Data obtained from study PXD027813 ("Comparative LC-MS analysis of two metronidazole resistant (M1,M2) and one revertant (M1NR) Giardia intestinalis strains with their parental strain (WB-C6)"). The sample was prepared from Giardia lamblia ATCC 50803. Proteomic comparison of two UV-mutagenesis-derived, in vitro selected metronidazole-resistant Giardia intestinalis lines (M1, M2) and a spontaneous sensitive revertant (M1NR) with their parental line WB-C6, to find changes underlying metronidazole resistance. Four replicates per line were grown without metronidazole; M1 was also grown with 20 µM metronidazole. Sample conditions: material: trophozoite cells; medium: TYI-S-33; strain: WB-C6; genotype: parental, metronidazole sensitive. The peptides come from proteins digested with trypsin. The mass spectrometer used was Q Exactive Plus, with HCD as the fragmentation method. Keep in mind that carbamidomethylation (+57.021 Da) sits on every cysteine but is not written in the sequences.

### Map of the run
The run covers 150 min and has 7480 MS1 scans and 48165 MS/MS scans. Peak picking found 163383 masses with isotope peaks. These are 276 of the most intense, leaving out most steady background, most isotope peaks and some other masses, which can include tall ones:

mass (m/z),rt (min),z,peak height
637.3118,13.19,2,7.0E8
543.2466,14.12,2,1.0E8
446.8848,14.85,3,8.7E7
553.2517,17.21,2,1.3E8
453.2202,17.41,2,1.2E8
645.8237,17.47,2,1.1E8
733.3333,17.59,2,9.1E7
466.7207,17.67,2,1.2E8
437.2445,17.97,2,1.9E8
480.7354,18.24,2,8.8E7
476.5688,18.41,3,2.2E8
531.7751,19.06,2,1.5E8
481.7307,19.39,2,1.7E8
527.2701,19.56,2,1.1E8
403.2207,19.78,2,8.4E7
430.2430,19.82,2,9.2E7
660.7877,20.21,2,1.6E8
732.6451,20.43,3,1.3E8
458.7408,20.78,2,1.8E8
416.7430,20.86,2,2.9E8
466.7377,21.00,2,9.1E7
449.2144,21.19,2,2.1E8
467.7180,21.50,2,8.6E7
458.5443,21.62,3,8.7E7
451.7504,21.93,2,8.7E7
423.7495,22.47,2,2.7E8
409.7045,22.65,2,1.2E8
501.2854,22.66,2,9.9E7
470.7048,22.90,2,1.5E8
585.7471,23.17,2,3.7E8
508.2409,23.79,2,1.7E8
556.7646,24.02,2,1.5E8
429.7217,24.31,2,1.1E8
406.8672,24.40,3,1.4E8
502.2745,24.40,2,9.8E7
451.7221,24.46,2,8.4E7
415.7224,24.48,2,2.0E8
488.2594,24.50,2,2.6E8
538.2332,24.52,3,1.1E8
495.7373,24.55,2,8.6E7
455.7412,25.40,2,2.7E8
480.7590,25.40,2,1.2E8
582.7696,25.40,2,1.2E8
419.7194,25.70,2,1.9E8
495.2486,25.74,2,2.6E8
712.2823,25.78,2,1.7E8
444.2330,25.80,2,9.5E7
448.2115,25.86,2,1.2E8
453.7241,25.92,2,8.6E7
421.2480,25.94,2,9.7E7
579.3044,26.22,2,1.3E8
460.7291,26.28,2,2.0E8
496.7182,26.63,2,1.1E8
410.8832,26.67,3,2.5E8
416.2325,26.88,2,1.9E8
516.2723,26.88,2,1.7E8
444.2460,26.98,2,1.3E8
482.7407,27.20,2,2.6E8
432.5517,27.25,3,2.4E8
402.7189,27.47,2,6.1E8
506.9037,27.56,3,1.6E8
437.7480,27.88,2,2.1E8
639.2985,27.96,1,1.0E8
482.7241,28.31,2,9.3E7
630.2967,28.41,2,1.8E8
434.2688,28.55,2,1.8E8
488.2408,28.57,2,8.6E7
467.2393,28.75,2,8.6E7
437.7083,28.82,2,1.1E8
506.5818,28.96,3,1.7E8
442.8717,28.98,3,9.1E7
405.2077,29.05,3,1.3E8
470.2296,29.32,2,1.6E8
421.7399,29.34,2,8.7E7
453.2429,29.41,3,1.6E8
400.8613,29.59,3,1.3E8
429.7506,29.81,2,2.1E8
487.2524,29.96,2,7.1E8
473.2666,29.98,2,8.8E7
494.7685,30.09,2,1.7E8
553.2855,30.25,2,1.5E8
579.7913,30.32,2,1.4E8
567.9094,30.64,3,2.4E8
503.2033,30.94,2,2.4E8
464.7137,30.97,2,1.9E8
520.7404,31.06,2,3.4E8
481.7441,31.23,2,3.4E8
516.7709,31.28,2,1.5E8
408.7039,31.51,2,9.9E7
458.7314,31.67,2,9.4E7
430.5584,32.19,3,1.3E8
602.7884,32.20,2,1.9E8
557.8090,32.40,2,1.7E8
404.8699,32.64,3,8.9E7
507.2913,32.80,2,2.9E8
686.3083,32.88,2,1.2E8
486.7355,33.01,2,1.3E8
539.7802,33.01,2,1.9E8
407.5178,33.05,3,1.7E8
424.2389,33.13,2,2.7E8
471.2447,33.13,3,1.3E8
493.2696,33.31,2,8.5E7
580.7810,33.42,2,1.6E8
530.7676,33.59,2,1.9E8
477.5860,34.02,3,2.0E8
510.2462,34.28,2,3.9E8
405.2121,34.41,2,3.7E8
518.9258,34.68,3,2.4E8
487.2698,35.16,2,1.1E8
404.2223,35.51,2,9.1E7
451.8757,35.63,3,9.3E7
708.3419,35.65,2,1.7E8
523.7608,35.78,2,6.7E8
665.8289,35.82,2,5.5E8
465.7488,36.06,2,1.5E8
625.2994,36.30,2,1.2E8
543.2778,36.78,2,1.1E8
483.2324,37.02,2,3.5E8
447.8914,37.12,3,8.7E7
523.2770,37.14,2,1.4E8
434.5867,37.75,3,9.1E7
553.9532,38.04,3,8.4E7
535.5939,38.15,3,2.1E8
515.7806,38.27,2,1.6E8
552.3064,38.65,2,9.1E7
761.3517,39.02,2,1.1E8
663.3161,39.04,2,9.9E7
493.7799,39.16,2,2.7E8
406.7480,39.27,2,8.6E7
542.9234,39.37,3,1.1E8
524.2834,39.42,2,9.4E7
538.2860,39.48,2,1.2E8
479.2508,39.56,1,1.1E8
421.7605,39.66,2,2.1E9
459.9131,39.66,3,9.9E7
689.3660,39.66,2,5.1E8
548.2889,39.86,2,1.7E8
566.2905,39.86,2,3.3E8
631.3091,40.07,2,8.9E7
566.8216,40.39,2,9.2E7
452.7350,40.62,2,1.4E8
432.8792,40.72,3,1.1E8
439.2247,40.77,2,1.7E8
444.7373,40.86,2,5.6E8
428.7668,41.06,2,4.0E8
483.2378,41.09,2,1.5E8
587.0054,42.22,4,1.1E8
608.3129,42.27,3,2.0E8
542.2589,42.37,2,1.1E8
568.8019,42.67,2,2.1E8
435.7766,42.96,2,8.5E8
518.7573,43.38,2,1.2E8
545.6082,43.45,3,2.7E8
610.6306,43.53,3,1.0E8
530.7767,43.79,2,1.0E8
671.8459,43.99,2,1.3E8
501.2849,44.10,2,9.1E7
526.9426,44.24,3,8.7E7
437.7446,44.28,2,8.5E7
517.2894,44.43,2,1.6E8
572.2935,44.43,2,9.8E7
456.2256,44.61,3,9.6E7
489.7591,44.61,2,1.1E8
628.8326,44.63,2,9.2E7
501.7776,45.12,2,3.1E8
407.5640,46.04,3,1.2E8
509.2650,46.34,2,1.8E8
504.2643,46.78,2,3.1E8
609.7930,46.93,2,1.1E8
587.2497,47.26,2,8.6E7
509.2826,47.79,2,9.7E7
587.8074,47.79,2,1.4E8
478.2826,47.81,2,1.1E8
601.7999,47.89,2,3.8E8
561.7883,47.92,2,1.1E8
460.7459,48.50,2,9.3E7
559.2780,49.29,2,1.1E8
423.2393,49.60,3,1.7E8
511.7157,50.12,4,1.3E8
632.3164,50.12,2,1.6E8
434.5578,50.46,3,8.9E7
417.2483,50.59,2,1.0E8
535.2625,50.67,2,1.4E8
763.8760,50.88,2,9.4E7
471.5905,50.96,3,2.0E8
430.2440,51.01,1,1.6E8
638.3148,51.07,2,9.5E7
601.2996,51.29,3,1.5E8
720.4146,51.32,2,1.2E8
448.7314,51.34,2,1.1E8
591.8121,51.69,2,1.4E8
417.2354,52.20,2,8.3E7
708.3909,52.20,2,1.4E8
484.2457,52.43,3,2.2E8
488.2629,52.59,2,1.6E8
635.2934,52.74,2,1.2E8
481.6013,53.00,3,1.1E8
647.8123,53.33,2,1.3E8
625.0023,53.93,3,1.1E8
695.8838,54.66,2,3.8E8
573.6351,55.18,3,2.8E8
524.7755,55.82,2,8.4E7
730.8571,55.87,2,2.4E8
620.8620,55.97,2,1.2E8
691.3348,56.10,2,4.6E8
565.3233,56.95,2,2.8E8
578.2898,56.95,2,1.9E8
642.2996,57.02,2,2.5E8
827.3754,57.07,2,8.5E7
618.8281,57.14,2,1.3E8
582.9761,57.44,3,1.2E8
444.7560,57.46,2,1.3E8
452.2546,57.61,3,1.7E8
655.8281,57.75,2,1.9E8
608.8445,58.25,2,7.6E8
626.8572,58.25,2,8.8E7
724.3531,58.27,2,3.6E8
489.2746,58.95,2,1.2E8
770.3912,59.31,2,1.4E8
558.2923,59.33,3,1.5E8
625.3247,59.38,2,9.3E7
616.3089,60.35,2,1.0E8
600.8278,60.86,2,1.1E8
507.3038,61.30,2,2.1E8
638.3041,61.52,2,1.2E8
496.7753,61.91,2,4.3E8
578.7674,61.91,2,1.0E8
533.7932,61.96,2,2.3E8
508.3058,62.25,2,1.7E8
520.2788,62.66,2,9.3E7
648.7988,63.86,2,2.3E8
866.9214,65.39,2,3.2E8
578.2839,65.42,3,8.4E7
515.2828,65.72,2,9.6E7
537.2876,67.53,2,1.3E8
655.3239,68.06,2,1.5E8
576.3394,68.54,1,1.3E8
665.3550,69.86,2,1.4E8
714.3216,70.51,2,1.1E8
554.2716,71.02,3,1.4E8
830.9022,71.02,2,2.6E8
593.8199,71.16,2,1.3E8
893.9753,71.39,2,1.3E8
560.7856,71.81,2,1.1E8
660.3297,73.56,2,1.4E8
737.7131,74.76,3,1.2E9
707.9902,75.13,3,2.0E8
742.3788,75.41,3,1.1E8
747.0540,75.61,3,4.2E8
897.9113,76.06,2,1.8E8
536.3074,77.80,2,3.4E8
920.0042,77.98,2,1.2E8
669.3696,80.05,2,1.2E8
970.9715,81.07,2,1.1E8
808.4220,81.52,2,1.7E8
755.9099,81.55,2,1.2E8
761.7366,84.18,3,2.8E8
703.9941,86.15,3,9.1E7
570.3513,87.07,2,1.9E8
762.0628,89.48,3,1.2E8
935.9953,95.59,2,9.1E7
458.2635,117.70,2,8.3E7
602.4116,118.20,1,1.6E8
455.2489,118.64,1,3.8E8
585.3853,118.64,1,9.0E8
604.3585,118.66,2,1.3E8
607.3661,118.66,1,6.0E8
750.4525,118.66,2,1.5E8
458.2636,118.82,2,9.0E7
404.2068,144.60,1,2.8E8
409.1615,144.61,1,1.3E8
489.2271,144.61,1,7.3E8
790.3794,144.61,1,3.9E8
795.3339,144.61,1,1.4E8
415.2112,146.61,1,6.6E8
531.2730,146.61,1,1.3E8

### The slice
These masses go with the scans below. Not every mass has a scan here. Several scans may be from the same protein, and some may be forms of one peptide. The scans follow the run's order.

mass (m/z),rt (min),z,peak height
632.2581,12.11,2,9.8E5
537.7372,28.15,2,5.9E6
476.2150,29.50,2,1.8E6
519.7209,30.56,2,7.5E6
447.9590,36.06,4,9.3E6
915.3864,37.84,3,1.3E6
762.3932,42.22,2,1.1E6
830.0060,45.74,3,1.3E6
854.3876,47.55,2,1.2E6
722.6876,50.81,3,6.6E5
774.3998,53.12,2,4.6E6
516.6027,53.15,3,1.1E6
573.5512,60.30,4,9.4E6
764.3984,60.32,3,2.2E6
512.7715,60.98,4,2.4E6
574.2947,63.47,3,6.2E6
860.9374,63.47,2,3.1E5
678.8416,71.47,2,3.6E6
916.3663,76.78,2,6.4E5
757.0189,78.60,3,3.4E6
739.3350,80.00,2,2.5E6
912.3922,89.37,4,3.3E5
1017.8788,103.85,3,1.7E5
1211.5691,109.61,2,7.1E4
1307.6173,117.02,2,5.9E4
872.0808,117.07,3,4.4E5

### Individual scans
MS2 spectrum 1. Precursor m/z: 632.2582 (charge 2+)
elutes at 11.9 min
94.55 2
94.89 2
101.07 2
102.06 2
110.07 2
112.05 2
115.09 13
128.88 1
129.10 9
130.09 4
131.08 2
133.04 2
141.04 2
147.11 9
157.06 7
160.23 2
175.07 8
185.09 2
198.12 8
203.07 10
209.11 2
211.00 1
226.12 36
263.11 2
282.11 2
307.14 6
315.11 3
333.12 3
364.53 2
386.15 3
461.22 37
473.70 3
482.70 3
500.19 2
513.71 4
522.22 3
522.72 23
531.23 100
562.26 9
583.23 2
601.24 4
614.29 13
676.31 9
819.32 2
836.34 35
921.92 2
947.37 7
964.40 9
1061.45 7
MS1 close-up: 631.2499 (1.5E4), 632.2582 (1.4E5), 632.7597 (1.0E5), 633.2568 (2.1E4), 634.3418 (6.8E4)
Marked peaks: imm. Q 101.07, y1-H2O 129.10, y1-NH3 130.09, imm. C(cam) 133.04, y1 147.11, a2 175.07, int PQ-CO 198.12, b2 203.07, int PQ 226.12, b3-H2O 282.11, y2 307.14, int PGC 315.11, int PQC 386.15, y4 461.22, y8-H2O^2 473.70, y8^2 482.70, int PQCN 500.19, y9-H2O^2 522.22, y9-NH3^2 522.72, y9^2 531.23, y5 562.26, int PQCNT 601.24, y6 676.31, y7-NH3 819.32, y7 836.34, y8-NH3 947.37, y8 964.40, y9 1061.45
Putative IDs:
* SDPQCNTPGCK | 0.99
Source protein: VSP (GL50803_00137612, A0A644EXU2)

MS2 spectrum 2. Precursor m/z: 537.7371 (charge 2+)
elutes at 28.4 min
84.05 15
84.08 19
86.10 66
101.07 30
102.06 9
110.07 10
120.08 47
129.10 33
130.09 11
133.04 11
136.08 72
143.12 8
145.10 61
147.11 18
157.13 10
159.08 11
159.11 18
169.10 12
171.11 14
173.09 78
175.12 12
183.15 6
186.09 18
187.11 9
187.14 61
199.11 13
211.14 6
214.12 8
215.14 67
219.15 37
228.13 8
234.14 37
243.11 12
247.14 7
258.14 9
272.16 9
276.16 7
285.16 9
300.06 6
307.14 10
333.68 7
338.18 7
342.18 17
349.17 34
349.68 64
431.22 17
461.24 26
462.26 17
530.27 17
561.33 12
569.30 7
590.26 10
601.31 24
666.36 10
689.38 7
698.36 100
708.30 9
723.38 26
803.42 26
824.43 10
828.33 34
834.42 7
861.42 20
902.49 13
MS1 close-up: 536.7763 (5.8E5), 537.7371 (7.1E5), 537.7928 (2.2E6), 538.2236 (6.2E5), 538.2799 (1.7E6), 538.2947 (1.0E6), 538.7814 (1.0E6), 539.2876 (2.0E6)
Marked peaks: imm. E-H2O 84.05, imm. E 102.06, imm. F 120.08, imm. C(cam) 133.04, imm. Y 136.08, y1 175.12, a2 219.15, b2 247.14, y2 338.18, y6 828.33
Putative IDs:
* FVSNCEYR | 0.85
Source protein: PPi-type phosphoenolpyruvate carboxykinase lobe 2 domain-containing protein (GL50803_00101278, A8BEQ2)
Probably co-isolated: TLYPAGSNPR (2+), giving b2 215.14, y5 530.27, y6 601.31, y7 698.36, y8 861.42

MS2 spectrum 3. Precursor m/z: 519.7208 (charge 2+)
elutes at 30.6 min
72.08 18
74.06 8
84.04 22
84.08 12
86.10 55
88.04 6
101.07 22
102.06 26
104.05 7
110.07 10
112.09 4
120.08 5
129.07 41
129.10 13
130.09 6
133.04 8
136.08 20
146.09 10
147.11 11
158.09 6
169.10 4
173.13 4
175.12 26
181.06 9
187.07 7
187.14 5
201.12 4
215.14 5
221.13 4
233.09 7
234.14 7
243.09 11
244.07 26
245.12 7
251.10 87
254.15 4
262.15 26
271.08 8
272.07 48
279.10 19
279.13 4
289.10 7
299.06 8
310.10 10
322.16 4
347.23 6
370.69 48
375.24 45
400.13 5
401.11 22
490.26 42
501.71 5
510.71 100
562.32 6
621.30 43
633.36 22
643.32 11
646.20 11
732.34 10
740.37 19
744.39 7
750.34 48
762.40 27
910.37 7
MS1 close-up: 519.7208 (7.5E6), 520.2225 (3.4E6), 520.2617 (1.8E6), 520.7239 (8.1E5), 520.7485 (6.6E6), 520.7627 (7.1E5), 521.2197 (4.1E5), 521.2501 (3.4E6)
Marked peaks: imm. E-H2O 84.04, imm. L/I 86.10, imm. D 88.04, a1 101.07, imm. E 102.06, imm. M 104.05, imm. R-NH3 112.09, imm. C(cam) 133.04, y1-NH3 158.09, int LS-CO 173.13, y1 175.12, int LS 201.12, y2-NH3 245.12, y2 262.15, b2-H2O 271.08, b2-NH3 272.07, b2 289.10, y3 375.24, b3-H2O 400.13, b3-NH3 401.11, y4 490.26, prec-H2O^2 510.71, y5 621.30, b5-H2O 646.20, y6-H2O 732.34, y6 750.34, y7 910.37
Putative IDs:
* QCEMDLSR | 0.99
Source protein: PPi-type phosphoenolpyruvate carboxykinase lobe 2 domain-containing protein (GL50803_00101278, A8BEQ2)

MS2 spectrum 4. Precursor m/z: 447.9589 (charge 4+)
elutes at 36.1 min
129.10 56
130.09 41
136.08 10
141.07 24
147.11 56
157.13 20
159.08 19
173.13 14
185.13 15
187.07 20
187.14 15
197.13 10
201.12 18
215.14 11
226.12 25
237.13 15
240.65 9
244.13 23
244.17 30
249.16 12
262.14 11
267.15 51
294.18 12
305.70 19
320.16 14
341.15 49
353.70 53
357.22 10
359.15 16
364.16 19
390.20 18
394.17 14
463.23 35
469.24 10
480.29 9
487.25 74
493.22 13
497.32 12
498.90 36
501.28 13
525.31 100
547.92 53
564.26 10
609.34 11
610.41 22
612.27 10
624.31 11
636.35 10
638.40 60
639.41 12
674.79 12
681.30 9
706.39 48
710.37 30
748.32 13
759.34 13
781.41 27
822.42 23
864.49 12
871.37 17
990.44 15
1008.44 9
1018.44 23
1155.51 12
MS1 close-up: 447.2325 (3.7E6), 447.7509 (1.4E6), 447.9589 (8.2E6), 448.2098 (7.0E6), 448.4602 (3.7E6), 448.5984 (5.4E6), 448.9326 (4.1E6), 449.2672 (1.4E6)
Marked peaks: y1-H2O 129.10, y1-NH3 130.09, y1 147.11, int PGA 226.12, y5^2 244.13, y2 262.14, a2 267.15, int PGAD 341.15, y4 390.20, y5-H2O 469.24, y5 487.25, y13^3 498.90, y14^3 547.92, y6 624.31
Putative IDs:
* FFQRPDDCVHPGADK | 0.99
Source protein: PPi-type phosphoenolpyruvate carboxykinase lobe 2 domain-containing protein (GL50803_00101278, A8BEQ2)
Probably co-isolated: SLRPALPEHVPK (3+), giving b2 201.12, y2 244.17, b3 357.22, y4 480.29, b5 525.31, y5 609.34, b6 638.40, y6 706.39, b8 864.49

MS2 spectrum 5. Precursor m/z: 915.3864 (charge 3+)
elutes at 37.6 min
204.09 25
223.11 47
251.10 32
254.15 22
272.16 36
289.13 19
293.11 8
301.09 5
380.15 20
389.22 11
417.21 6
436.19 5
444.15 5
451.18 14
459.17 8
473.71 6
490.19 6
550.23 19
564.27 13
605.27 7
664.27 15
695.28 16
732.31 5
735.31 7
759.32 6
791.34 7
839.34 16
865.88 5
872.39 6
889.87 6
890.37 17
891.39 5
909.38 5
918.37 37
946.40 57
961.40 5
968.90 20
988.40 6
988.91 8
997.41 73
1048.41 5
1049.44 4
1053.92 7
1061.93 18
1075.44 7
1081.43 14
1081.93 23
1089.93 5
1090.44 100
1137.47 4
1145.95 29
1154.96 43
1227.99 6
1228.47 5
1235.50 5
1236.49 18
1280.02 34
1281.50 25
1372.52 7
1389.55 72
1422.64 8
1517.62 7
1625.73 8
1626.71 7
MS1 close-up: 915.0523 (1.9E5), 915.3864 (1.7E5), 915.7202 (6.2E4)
Marked peaks: int SY-CO 223.11, int SY 251.10, b3-H2O 254.15, b3 272.16, int CK 289.13, int YE 293.11, int SYE 380.15, b4-H2O 417.21, y3 436.19, int PGCE 444.15, y8^2 473.71, y4 550.23, b5 564.27, y5 664.27, y12^2 695.28, b7-H2O 732.31, y6 735.31, y13^2 759.32, y14^2 839.34, y15^2 889.87, b17-H2O^2 890.37, prec-NH3^3 909.38, y16^2 918.37, y8 946.40, y17^2 968.90, y18-H2O^2 988.40, y18-NH3^2 988.91, y18^2 997.41, y19^2 1061.93, y9 1075.44, y20-H2O^2 1081.43, y20-NH3^2 1081.93, y20^2 1090.44, b22-NH3^2 1145.95, y21^2 1154.96, y22-NH3^2 1227.99, y22^2 1236.49, y23^2 1280.02, y12-NH3 1372.52, y12 1389.55
Putative IDs:
* ALSYEGEGTGTCKPGCEPNANNCEK picked at isotope +1 | 0.99
Source protein: VSP (GL50803_00137612, A0A644EXU2)

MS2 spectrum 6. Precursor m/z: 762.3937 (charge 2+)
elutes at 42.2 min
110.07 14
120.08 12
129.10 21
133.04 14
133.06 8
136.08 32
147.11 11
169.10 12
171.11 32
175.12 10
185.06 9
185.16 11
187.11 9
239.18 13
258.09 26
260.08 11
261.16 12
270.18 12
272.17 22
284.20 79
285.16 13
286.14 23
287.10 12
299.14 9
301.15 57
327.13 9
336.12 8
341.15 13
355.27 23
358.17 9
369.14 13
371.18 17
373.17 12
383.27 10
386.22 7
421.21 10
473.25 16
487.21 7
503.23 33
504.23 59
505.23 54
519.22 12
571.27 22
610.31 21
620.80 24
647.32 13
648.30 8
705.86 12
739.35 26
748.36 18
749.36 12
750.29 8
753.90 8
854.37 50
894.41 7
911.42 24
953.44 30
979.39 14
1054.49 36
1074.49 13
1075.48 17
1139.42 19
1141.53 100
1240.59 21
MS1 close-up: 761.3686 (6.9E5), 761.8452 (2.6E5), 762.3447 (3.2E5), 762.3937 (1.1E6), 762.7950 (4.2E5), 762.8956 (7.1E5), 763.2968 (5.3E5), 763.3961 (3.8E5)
Marked peaks: imm. H 110.07, int VS-H2O 169.10, b2 171.11, y1 175.12, int VS 187.11, int GLV 270.18, y2 272.17, b3 284.20, a4 355.27, b4 383.27, y3 386.22, y4 473.25, y10^2 571.27, y5 610.31, y11^2 620.80, y13^2 705.86, y6 739.35, y7 854.37, y8 953.44, y9 1054.49, y10 1141.53, y11 1240.59
Putative IDs:
* IGLVSTVDEHSNPR | 0.99
Source protein: PPi-type phosphoenolpyruvate carboxykinase lobe 2 domain-containing protein (GL50803_00101278, A8BEQ2)

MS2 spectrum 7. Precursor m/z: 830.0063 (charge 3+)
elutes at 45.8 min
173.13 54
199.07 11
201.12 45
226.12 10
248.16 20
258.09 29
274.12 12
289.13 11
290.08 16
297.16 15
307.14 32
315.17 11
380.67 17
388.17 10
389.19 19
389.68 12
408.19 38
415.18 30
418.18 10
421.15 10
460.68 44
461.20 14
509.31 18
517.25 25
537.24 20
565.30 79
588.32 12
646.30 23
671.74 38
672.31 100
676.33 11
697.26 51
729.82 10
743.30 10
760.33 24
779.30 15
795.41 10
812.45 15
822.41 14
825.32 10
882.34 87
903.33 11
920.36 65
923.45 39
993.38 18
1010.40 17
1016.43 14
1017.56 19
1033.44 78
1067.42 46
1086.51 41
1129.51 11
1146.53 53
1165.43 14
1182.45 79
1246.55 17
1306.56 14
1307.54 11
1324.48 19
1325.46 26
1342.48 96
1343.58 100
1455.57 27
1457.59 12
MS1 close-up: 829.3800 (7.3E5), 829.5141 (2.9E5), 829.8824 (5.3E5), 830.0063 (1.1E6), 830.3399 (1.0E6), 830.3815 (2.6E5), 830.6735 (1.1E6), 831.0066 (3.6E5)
Marked peaks: int CL 274.12, b2 289.13, int CE 290.08, y2 307.14, b6^2 380.67, int NCL 388.17, y3 408.19, b3 418.18, b7^2 460.68, b4 517.25, y4 537.24, y11^2 671.74, y5 697.26, b6-NH3 743.30, b6 760.33, y6 825.32, y7 882.34, b7-NH3 903.33, b7 920.36, y8-NH3 993.38, y8 1010.40, b8-NH3 1016.43, b8 1033.44, y9 1067.42, b9-NH3 1129.51, b9 1146.53, y10-NH3 1165.43, y10 1182.45, b10 1306.56, y11-H2O 1324.48, y11-NH3 1325.46, y11 1342.48, y12 1455.57
Putative IDs:
* KCEVENCLLCN[Deamidated]GQGQCETCK | 0.99
Source protein: VSP (GL50803_00137612, A0A644EXU2)

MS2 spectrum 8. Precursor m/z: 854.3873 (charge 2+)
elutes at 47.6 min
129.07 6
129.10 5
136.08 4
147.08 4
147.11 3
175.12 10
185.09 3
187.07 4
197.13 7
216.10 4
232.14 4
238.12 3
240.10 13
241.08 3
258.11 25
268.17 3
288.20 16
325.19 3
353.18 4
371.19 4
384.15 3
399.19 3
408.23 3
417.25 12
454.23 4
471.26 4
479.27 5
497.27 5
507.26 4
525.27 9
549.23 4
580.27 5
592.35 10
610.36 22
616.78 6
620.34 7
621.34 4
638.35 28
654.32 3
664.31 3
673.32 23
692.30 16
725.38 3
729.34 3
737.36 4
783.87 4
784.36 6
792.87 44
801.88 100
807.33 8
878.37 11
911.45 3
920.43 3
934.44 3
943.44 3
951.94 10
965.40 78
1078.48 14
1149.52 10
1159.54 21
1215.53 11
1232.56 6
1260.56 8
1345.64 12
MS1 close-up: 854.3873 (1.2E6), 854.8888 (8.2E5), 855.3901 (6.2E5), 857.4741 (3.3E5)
Marked peaks: y1-H2O 129.10, y1 147.11, b2 187.07, b4-H2O 384.15, y5 417.25, b5 549.23, y7 664.31, y10 934.44
Putative IDs:
* DASQFPQNGVCSAAAGK | 0.65
Source protein: VSP (GL50803_00137612, A0A644EXU2), if the peptide is right

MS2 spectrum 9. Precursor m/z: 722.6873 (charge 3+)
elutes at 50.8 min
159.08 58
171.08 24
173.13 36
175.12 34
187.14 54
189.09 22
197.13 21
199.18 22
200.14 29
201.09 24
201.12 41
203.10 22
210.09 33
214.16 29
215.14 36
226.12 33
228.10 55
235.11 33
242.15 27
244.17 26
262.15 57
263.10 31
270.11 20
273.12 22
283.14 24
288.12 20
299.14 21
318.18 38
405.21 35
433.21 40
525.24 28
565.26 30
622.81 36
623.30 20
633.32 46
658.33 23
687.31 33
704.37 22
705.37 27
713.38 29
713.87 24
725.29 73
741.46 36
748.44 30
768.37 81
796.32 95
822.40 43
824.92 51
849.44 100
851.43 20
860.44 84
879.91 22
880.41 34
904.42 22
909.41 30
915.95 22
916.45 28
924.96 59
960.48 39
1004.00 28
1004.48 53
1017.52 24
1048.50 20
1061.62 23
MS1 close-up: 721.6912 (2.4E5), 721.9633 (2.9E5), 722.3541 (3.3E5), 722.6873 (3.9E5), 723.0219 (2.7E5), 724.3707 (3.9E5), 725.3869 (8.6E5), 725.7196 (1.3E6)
Marked peaks: b2 159.08, b3-H2O 228.10, int SAE-H2O 270.11, int SAE 288.12, b4-H2O 299.14, y4 318.18, y5 405.21, y14^2 768.37, b15-H2O^2 822.40, y15^2 824.92, y9 849.44, y16-H2O^2 851.43, y16^2 860.44, y17-H2O^2 915.95, y17-NH3^2 916.45, y17^2 924.96, y18^2 960.48, y19^2 1004.00
Putative IDs:
* GTSAEAICNFHKPFTVSGGGK picked at isotope +1 | 0.90
Source protein: PPi-type phosphoenolpyruvate carboxykinase lobe 2 domain-containing protein (GL50803_00101278, A8BEQ2)

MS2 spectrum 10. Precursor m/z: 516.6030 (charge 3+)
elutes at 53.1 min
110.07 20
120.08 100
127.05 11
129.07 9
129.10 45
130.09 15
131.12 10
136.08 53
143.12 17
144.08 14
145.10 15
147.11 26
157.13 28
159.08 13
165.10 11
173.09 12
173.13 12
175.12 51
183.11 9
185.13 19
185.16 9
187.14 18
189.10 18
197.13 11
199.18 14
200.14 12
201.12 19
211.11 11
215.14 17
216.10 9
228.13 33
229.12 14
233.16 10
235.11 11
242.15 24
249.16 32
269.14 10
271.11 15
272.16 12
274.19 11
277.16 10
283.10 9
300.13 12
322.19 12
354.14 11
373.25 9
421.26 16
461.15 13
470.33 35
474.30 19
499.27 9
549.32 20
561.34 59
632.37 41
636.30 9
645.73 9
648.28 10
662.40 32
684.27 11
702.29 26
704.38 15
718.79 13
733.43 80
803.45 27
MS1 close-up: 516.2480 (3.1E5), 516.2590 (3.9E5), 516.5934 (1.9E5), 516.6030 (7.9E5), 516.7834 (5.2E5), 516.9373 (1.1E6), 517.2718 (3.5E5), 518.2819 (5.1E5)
Marked peaks: y1 175.12, b2 242.15, y2 274.19, y3 373.25, int TEDD 461.15, y4 474.30, y5 561.34, y6 632.37, b6 702.29
Putative IDs:
* IQTEDDITASTVVR | 0.99
Source protein: PPi-type phosphoenolpyruvate carboxykinase lobe 2 domain-containing protein (GL50803_00101278, A8BEQ2)

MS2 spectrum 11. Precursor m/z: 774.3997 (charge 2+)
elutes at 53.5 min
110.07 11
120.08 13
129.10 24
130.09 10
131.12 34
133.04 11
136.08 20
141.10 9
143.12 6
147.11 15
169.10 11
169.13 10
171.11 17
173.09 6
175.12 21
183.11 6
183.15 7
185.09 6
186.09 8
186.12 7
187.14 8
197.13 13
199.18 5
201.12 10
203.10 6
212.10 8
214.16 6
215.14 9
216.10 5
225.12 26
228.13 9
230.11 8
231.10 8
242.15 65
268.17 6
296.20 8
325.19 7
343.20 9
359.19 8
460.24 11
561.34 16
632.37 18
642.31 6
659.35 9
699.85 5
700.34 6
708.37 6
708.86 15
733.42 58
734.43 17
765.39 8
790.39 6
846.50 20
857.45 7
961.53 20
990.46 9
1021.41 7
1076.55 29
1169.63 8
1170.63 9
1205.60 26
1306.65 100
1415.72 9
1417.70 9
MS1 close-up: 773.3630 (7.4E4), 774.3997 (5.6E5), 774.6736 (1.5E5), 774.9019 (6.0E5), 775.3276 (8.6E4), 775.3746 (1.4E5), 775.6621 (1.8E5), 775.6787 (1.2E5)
Same neutral mass as scan 10, at another charge and at about the same time. Shared peaks include scan 10's b2, y1, y5 and y6.
Marked peaks: int TA 173.09, y1 175.12, int TV-H2O 183.11, int IT-CO 187.14, int IT-H2O 197.13, int TV 201.12, int TE-CO 203.10, int QT-H2O 212.10, a2 214.16, int IT 215.14, b2-NH3 225.12, int QT 230.11, int TE 231.10, b2 242.15, b3-H2O 325.19, b3 343.20, int ASTV 359.19, y5 561.34, y6 632.37, y13-H2O^2 708.86, y7 733.42, prec-H2O^2 765.39, y8 846.50, y9 961.53, y10 1076.55, y11 1205.60, y12 1306.65
Putative IDs:
* IQTEDDITASTVVR | 0.99
Source protein: PPi-type phosphoenolpyruvate carboxykinase lobe 2 domain-containing protein (GL50803_00101278, A8BEQ2)

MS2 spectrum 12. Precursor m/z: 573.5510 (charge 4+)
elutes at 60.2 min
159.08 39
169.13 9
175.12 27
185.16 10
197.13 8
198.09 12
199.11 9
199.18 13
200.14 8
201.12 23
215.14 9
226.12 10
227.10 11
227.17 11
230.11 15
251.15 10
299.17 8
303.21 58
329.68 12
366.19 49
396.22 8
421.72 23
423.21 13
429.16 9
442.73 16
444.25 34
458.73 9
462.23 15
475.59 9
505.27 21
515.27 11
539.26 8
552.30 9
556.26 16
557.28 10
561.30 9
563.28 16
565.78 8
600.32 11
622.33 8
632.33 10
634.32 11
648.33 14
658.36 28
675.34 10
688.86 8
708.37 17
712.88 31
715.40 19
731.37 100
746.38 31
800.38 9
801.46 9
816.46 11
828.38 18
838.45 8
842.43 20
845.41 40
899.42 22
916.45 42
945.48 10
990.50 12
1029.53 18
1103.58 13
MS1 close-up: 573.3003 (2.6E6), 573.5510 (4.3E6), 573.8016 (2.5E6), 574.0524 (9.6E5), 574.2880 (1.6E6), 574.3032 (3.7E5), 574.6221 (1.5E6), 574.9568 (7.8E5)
Marked peaks: b2 159.08, y1 175.12, b3-H2O 198.09, int PE-CO 199.11, int LL-CO 199.18, int PQ 226.12, int PE 227.10, int LL 227.17, int HL 251.15, int QGL 299.17, y2 303.21, y6^2 366.19, int LPQG 396.22, y7^2 423.21, int PESD 429.16, y8^2 458.73, y13^3 475.59, y4 505.27, y9^2 515.27, b12-H2O^2 565.78, y11^2 600.32, b13-H2O^2 622.33, y5 634.32, y13^2 712.88, y6 731.37, y7-NH3 828.38, y7 845.41, y8-NH3 899.42, y8 916.45, b10-H2O 945.48, y9 1029.53
Putative IDs:
* ASGTEAVHLPQGLLANPESDKR picked at isotope +1 | 0.99
Source protein: PPi-type phosphoenolpyruvate carboxykinase lobe 2 domain-containing protein (GL50803_00101278, A8BEQ2)

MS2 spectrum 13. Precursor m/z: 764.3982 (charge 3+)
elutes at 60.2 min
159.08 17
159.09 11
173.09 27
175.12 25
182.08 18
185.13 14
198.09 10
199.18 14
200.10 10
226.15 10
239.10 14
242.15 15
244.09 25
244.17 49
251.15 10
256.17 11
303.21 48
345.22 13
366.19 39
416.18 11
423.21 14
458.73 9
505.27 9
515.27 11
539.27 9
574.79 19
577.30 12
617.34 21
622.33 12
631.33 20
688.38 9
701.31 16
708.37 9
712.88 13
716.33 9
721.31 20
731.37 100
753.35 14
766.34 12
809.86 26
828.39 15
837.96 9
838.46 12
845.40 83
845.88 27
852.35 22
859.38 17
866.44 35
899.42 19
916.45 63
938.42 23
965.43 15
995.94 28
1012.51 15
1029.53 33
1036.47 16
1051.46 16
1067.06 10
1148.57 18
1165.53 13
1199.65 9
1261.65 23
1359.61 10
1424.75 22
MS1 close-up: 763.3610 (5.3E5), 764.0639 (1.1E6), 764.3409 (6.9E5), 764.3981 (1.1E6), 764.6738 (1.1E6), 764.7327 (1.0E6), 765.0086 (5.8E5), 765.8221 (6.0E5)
Marked peaks: b2 159.08, y1 175.12, int LA 185.13, b3-H2O 198.09, int HL 251.15, y2 303.21, y6^2 366.19, y7^2 423.21, y8^2 458.73, y4 505.27, y9^2 515.27, b12^2 574.79, b13-H2O^2 622.33, b13^2 631.33, y13^2 712.88, y6 731.37, b8 753.35, y7-NH3 828.39, y15^2 837.96, y15^2 M+1 838.46, b9 866.44, y8-NH3 899.42, y8 916.45, y9-NH3 1012.51, y9 1029.53, b12 1148.57, y11 1199.65, b13 1261.65, y13 1424.75
Putative IDs:
* ASGTEAVHLPQGLLANPESDKR picked at isotope +1 | 0.99
Source protein: PPi-type phosphoenolpyruvate carboxykinase lobe 2 domain-containing protein (GL50803_00101278, A8BEQ2)

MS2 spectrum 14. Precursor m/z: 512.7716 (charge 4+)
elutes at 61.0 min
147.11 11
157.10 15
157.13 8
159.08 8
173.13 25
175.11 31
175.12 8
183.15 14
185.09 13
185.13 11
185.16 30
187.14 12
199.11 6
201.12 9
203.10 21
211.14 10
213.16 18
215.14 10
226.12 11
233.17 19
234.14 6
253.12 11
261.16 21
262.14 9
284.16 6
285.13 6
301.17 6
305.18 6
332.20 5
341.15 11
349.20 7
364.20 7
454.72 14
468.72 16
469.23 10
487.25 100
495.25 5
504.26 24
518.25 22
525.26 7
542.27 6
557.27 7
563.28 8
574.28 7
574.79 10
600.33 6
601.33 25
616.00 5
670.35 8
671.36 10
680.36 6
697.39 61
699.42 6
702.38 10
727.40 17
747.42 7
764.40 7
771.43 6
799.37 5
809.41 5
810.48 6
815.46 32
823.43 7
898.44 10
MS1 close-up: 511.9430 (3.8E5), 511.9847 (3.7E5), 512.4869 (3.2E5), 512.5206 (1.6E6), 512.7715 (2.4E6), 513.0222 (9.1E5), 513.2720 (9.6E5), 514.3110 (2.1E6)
Marked peaks: y1 147.11, a2 175.11, b2-H2O 185.09, b2 203.10, y2 262.14, b3-H2O 284.16, int PQD 341.15, y6^2 349.20, y4 487.25, y5 600.33, y6-NH3 680.36, y6 697.39, y7 810.48
Putative IDs:
* TTVGTFHVAEGHLPIPQDK picked at isotope +1 | 0.90
Source protein: PPi-type phosphoenolpyruvate carboxykinase lobe 2 domain-containing protein (GL50803_00101278, A8BEQ2)

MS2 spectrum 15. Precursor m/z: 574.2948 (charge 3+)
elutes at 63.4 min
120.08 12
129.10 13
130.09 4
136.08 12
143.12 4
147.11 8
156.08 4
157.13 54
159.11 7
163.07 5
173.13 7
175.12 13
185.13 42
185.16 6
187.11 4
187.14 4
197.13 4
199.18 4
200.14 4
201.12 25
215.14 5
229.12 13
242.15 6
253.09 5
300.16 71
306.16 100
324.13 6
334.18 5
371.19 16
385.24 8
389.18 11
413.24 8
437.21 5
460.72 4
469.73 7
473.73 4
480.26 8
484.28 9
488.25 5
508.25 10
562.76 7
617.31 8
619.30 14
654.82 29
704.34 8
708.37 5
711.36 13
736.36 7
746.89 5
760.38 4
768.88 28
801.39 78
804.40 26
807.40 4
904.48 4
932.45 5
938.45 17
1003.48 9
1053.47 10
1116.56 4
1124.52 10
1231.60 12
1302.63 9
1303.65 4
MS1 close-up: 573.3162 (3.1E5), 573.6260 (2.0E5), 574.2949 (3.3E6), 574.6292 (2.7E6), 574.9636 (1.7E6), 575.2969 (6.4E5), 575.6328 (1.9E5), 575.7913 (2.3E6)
Marked peaks: a2 157.13, y1 175.12, b2 185.13, int PV 197.13, int DI-CO 201.12, int DI 229.12, int DH 253.09, b3 300.16, y2 306.16, int ADH 324.13, int ADIA 371.19, a4 385.24, b4 413.24, int LADH 437.21, y8-H2O^2 460.72, y8^2 469.73, b5 484.28, y10^2 562.76, y5 617.31, y11^2 619.30, y12^2 654.82, y6 704.34, b14^2 708.37, y13^2 711.36, y14^2 768.88, y7 801.39, y15^2 804.40, y8 938.45, y9 1053.47, y10 1124.52
Putative IDs:
* IADIALADHPSPVDMR | 0.99
Source protein: PPi-type phosphoenolpyruvate carboxykinase lobe 2 domain-containing protein (GL50803_00101278, A8BEQ2)

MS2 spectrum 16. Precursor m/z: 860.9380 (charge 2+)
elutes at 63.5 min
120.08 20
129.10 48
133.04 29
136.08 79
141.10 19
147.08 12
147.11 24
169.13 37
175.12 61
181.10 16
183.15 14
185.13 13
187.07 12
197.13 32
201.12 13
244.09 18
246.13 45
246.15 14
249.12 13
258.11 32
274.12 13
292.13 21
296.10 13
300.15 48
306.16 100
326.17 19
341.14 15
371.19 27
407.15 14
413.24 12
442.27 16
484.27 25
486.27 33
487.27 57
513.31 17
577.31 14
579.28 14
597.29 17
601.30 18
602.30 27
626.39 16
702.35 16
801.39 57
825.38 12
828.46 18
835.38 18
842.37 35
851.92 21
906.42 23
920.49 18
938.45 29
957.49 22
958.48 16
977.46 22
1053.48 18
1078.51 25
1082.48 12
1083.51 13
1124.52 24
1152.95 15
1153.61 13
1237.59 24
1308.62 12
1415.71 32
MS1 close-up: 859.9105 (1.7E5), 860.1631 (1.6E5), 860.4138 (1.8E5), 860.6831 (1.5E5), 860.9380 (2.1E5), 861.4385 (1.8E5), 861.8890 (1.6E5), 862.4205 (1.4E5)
Same neutral mass as scan 15, in a different charge state and at about the same time. Recurring here: that scan's b4, b5, y1, y2, y7, y8, y9 and y10.
Marked peaks: y1 175.12, b2 185.13, b3 300.15, y2 306.16, int ADIA 371.19, b4 413.24, b5 484.27, y13-H2O^2 702.35, y7 801.39, prec-H2O^2 851.92, b9 920.49, y8 938.45, y9 1053.48, y10 1124.52, y11 1237.59, y12 1308.62, b14 1415.71
Putative IDs:
* IADIALADHPSPVDMR | 0.99
Source protein: PPi-type phosphoenolpyruvate carboxykinase lobe 2 domain-containing protein (GL50803_00101278, A8BEQ2)

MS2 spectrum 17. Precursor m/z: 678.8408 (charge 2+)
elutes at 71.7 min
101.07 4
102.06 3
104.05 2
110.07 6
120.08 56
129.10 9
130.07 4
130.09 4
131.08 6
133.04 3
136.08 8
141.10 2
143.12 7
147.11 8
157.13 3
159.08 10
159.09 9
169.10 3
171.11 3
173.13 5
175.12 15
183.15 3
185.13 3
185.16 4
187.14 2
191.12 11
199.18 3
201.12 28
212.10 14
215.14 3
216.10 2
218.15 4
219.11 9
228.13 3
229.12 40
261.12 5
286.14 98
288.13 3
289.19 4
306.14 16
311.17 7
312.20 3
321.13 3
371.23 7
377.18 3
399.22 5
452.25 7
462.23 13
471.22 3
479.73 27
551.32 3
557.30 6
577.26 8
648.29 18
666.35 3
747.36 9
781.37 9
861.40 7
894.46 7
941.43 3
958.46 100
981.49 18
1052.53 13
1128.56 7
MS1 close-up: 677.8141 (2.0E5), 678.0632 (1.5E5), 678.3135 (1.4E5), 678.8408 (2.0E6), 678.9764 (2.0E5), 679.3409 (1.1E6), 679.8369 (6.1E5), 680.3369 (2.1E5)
Marked peaks: int LG-CO 143.12, int LG 171.11, y1 175.12, a2 201.12, int PN 212.10, b2 229.12, b3 286.14, int PNV 311.17, a4 371.23, b4 399.22, y4 462.23, y9-NH3^2 471.22, y9^2 479.73, y5 577.26, y6 648.29, y7 747.36, y8 861.40, y9-NH3 941.43, y9 958.46, y11 1128.56
Putative IDs:
* DLGLPNVADATDR | 0.99
Source protein: PPi-type phosphoenolpyruvate carboxykinase lobe 2 domain-containing protein (GL50803_00101278, A8BEQ2)
Probably co-isolated: SAFASLDDVYAAK (2+), giving y1 147.11, b2 159.08, y2 218.15, y3 289.19, b3 306.14, b4 377.18, y4 452.25, y5 551.32, y6 666.35, y7 781.37, y8 894.46, y9 981.49, y10 1052.53

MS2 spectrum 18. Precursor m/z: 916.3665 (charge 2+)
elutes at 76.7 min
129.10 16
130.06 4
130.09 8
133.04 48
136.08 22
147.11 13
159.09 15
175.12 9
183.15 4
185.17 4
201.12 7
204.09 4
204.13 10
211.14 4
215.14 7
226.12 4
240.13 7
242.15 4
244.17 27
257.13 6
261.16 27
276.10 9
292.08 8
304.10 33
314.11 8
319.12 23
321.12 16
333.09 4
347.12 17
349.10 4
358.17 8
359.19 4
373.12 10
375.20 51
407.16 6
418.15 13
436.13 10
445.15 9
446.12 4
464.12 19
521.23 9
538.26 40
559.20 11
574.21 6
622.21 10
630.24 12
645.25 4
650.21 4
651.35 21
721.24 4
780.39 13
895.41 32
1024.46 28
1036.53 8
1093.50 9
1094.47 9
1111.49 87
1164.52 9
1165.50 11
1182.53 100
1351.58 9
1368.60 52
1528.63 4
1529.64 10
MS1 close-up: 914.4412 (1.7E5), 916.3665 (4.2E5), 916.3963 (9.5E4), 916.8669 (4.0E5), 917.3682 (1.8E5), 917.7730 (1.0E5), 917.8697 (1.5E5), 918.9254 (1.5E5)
Marked peaks: y1-H2O 129.10, y1-NH3 130.09, imm. C(cam) 133.04, imm. Y 136.08, y1 147.11, imm. W 159.09, y2 204.13, y3 261.16, a3 276.10, int MC 292.08, b3 304.10, int CW-CO 319.12, int CW 347.12, int GMC 349.10, y4-NH3 358.17, y4 375.20, int CWA 418.15, a4 436.13, b4-H2O 446.12, b4 464.12, y5-NH3 521.23, y5 538.26, a5 622.21, b5 650.21, y6 651.35, b6 721.24, y7 780.39, y8 895.41, y9 1024.46, y10-NH3 1094.47, y10 1111.49, y11-H2O 1164.52, y11-NH3 1165.50, y11 1182.53, y12-NH3 1351.58, y12 1368.60, y13 1528.63
Putative IDs:
* DGMCWASEDELYNGGK | 0.99
Source protein: PPi-type phosphoenolpyruvate carboxykinase lobe 2 domain-containing protein (GL50803_00101278, A8BEQ2)

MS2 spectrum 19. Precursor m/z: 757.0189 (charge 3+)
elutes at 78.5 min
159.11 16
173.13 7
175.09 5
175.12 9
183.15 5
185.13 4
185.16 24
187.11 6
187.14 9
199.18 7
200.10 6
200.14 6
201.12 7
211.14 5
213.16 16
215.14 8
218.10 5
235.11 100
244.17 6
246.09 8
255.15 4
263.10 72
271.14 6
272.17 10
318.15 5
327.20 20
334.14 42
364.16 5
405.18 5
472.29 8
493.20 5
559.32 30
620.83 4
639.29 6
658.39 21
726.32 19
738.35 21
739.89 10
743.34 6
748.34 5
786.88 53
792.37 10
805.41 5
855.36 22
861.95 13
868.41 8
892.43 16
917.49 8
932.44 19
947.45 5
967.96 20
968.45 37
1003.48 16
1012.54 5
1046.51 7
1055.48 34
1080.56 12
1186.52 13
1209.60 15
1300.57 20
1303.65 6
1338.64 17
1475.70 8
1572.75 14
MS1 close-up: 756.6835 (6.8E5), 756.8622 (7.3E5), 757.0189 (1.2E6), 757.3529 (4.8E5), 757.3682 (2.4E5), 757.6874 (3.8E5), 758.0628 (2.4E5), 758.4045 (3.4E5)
Marked peaks: int VS-CO 159.11, int SL-CO 173.13, y1 175.12, int LP-CO 183.15, int VS 187.11, int AAG 200.10, int SL 201.12, int LP 211.14, a2 235.11, y2-NH3 255.15, b2 263.10, int AAGA 271.14, y2 272.17, b3 334.14, int PHE 364.16, b4 405.18, y4 472.29, int PHEE 493.20, y5 559.32, y6 658.39, y12^2 738.35, y13^2 786.88, b15^2 855.36, y14^2 868.41, y8 917.49, y16^2 932.44, y17^2 967.96, y17^2 M+1 968.45, y18^2 1003.48, y9 1080.56, y10 1209.60, y11 1338.64, y12 1475.70, y13 1572.75
Putative IDs:
* DFAAGAYPHEEYCVVSSLPR picked at isotope +1 | 0.99
Source protein: PPi-type phosphoenolpyruvate carboxykinase lobe 2 domain-containing protein (GL50803_00101278, A8BEQ2)

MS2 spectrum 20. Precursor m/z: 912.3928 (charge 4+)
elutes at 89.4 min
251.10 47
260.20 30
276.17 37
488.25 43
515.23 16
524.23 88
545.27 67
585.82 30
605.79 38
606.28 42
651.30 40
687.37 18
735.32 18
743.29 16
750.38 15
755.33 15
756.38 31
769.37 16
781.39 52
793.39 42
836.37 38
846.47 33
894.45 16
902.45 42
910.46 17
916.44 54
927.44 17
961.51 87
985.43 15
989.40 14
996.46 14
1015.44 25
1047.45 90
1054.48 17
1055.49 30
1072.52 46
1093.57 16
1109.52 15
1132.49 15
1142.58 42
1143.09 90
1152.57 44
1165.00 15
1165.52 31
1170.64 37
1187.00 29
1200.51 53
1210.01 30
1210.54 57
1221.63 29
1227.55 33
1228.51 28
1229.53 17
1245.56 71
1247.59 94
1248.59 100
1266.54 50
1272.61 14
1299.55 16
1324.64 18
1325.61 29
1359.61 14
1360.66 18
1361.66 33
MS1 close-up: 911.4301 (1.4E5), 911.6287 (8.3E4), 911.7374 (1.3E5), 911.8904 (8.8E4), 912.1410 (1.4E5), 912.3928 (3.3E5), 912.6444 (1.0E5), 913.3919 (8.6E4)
Marked peaks: y10-H2O^2 515.23, y10^2 524.23, y6 606.28, y7 735.32, y8 836.37, y19-H2O^2 985.43, y10 1047.45, y23-NH3^2 1165.00, b22^2 1200.51, y12-H2O 1227.55, y12-NH3 1228.51, y12 1245.56, y25^2 1266.54, b24^2 1299.55
Putative IDs:
* SKDLYDMEMDASSALMGSHCGLPTPNTEGDASEK picked at isotope +2 | 0.60
Source protein: PPi-type phosphoenolpyruvate carboxykinase lobe 2 domain-containing protein (GL50803_00101278, A8BEQ2), if the peptide is right

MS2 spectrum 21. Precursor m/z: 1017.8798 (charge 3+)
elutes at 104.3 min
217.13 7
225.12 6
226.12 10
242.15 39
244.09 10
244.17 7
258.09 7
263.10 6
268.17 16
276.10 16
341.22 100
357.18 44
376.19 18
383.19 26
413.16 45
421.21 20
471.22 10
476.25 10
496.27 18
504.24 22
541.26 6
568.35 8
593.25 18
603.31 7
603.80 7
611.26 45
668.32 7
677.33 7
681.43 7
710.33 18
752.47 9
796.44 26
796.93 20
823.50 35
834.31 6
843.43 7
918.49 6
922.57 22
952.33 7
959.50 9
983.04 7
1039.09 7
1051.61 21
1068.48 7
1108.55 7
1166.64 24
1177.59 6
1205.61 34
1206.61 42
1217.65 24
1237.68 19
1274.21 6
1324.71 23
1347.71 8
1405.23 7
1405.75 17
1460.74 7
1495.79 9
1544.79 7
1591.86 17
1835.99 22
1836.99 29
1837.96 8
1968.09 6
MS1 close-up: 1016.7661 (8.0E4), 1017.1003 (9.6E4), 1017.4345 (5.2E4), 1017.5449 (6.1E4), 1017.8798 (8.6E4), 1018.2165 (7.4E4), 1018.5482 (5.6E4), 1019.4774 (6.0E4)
Marked peaks: b2-NH3 225.12, b2 242.15, int QD 244.09, y2 244.17, int DF 263.10, int PGL 268.17, y3 341.22, b3 357.18, int DFI 376.19, a4 476.25, b4 504.24, int PGLSAD 541.26, y5 568.35, y6 681.43, y7 752.47, y16^2 796.44, y8 823.50, y18^2 918.49, y9 922.57, y20^2 1039.09, y10 1051.61, y11 1166.64, y23^2 1217.65, y12 1237.68, y24^2 1274.21, y13 1324.71, y25^2 1347.71, y26^2 1405.23, y27-NH3^2 1460.74, y16 1591.86, y18 1835.99, y18 M+1 1836.99
Putative IDs:
* IQDFINQDLKPFPGLSADEVAALNLPPK picked at isotope +1 | 0.99
Source protein: PPi-type phosphoenolpyruvate carboxykinase lobe 2 domain-containing protein (GL50803_00101278, A8BEQ2)

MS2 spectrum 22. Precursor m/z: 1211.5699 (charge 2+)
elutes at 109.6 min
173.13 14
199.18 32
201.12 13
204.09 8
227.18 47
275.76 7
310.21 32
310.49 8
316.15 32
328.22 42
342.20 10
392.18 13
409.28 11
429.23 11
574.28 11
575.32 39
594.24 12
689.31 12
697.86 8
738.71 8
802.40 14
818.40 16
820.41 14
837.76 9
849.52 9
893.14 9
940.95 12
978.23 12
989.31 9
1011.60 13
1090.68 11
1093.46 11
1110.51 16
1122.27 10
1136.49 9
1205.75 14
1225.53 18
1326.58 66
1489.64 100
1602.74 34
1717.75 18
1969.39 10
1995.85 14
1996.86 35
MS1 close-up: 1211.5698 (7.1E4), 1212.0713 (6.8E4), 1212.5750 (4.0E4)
Marked peaks: int TV-CO 173.13, a2 199.18, int TV 201.12, b2 227.18, b3-H2O 310.21, int TVD 316.15, b3 328.22, int YDI 392.18, b4-H2O 409.28, int LTVD 429.23, y4 575.32, b7-H2O 802.40, y6 818.40, b7 820.41, y8 1110.51, y9 1225.53, y10 1326.58, y11 1489.64, y12 1602.74, y13 1717.75, y15 1995.85
Putative IDs:
* LLTVDYDIYTDEYNEWLEK | 0.99
Source protein: PPi-type phosphoenolpyruvate carboxykinase lobe 2 domain-containing protein (GL50803_00101278, A8BEQ2)

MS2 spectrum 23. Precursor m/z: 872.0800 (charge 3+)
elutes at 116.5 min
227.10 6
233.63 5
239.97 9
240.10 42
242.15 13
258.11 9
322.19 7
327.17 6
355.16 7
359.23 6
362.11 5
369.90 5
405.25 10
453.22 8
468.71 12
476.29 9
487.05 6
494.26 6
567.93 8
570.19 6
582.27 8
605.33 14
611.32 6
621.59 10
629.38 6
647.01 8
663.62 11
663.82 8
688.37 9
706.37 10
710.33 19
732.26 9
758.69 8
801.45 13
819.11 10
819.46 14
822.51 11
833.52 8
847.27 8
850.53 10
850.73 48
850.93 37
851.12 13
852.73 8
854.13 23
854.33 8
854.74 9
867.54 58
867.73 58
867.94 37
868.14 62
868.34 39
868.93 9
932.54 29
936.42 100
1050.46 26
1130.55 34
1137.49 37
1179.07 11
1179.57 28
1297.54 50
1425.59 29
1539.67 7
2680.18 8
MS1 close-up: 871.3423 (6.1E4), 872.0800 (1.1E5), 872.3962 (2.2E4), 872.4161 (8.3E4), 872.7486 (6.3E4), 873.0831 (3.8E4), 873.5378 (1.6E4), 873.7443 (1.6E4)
Marked peaks: b2-H2O 240.10, b2 258.11, y2 322.19, a3 327.17, b3 355.16, int PPPL 405.25, y3 453.22, y7^2 468.71, int PPPLA 476.29, y4 582.27, int PPPLAE 605.33, y5 710.33, y7 936.42, y8 1050.46, y19^2 1130.55, y9 1137.49, y20^2 1179.07, y20^2 M+1 1179.57, y10 1297.54, y11 1425.59
Putative IDs:
* [Acetyl]-TNPPPLAETILQCSNPEQEMFR | 0.99
Source protein: PPi-type phosphoenolpyruvate carboxykinase lobe 2 domain-containing protein (GL50803_00101278, A8BEQ2)

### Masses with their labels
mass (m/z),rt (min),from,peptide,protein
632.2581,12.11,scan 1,SDPQCNTPGCK,VSP (A0A644EXU2)
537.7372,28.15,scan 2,FVSNCEYR,PPi-type phosphoenolpyruvate carboxykinase lobe 2 domain-containing protein (A8BEQ2)
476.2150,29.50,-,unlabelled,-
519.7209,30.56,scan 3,QCEMDLSR,PPi-type phosphoenolpyruvate carboxykinase lobe 2 domain-containing protein (A8BEQ2)
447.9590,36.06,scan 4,FFQRPDDCVHPGADK,PPi-type phosphoenolpyruvate carboxykinase lobe 2 domain-containing protein (A8BEQ2)
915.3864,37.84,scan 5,ALSYEGEGTGTCKPGCEPNANNCEK picked at isotope +1,VSP (A0A644EXU2)
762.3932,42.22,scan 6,IGLVSTVDEHSNPR,PPi-type phosphoenolpyruvate carboxykinase lobe 2 domain-containing protein (A8BEQ2)
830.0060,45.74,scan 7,KCEVENCLLCN[Deamidated]GQGQCETCK,VSP (A0A644EXU2)
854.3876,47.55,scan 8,DASQFPQNGVCSAAAGK (uncertain),"VSP (A0A644EXU2), if the peptide is right"
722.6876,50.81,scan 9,GTSAEAICNFHKPFTVSGGGK picked at isotope +1,PPi-type phosphoenolpyruvate carboxykinase lobe 2 domain-containing protein (A8BEQ2)
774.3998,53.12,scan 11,IQTEDDITASTVVR,PPi-type phosphoenolpyruvate carboxykinase lobe 2 domain-containing protein (A8BEQ2)
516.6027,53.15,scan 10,IQTEDDITASTVVR,PPi-type phosphoenolpyruvate carboxykinase lobe 2 domain-containing protein (A8BEQ2)
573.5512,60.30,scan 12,ASGTEAVHLPQGLLANPESDKR picked at isotope +1,PPi-type phosphoenolpyruvate carboxykinase lobe 2 domain-containing protein (A8BEQ2)
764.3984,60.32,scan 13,ASGTEAVHLPQGLLANPESDKR picked at isotope +1,PPi-type phosphoenolpyruvate carboxykinase lobe 2 domain-containing protein (A8BEQ2)
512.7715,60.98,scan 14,TTVGTFHVAEGHLPIPQDK picked at isotope +1,PPi-type phosphoenolpyruvate carboxykinase lobe 2 domain-containing protein (A8BEQ2)
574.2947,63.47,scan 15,IADIALADHPSPVDMR,PPi-type phosphoenolpyruvate carboxykinase lobe 2 domain-containing protein (A8BEQ2)
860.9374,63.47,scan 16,IADIALADHPSPVDMR,PPi-type phosphoenolpyruvate carboxykinase lobe 2 domain-containing protein (A8BEQ2)
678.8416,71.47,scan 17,DLGLPNVADATDR,PPi-type phosphoenolpyruvate carboxykinase lobe 2 domain-containing protein (A8BEQ2)
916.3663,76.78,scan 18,DGMCWASEDELYNGGK,PPi-type phosphoenolpyruvate carboxykinase lobe 2 domain-containing protein (A8BEQ2)
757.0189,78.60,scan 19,DFAAGAYPHEEYCVVSSLPR picked at isotope +1,PPi-type phosphoenolpyruvate carboxykinase lobe 2 domain-containing protein (A8BEQ2)
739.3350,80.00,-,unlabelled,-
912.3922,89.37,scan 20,SKDLYDMEMDASSALMGSHCGLPTPNTEGDASEK picked at isotope +2 (uncertain),"PPi-type phosphoenolpyruvate carboxykinase lobe 2 domain-containing protein (A8BEQ2), if the peptide is right"
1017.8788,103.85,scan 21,IQDFINQDLKPFPGLSADEVAALNLPPK picked at isotope +1,PPi-type phosphoenolpyruvate carboxykinase lobe 2 domain-containing protein (A8BEQ2)
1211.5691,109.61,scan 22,LLTVDYDIYTDEYNEWLEK,PPi-type phosphoenolpyruvate carboxykinase lobe 2 domain-containing protein (A8BEQ2)
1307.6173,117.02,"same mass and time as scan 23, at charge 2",[Acetyl]-TNPPPLAETILQCSNPEQEMFR,PPi-type phosphoenolpyruvate carboxykinase lobe 2 domain-containing protein (A8BEQ2)
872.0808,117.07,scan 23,[Acetyl]-TNPPPLAETILQCSNPEQEMFR,PPi-type phosphoenolpyruvate carboxykinase lobe 2 domain-containing protein (A8BEQ2)

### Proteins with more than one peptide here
- Scans 1, 5 and 7: 3 peptides of VSP (GL50803_00137612, A0A644EXU2). These scans cover residues 357-367, 418-437 and 473-497 of its 732 residues. Scan 8 may belong here too.
- Scans 2, 3, 4, 6, 9, 10, 11, 12, 13, 14, 15, 16, 17, 18, 19, 21, 22 and 23: 15 peptides of PPi-type phosphoenolpyruvate carboxykinase lobe 2 domain-containing protein (GL50803_00101278, A8BEQ2). These scans cover residues 2-23, 124-167, 193-233, 356-368, 372-387, 457-470, 610-630, 695-713, 800-813, 851-881 and 922-941 of its 1330 residues. Scan 20 may belong here too.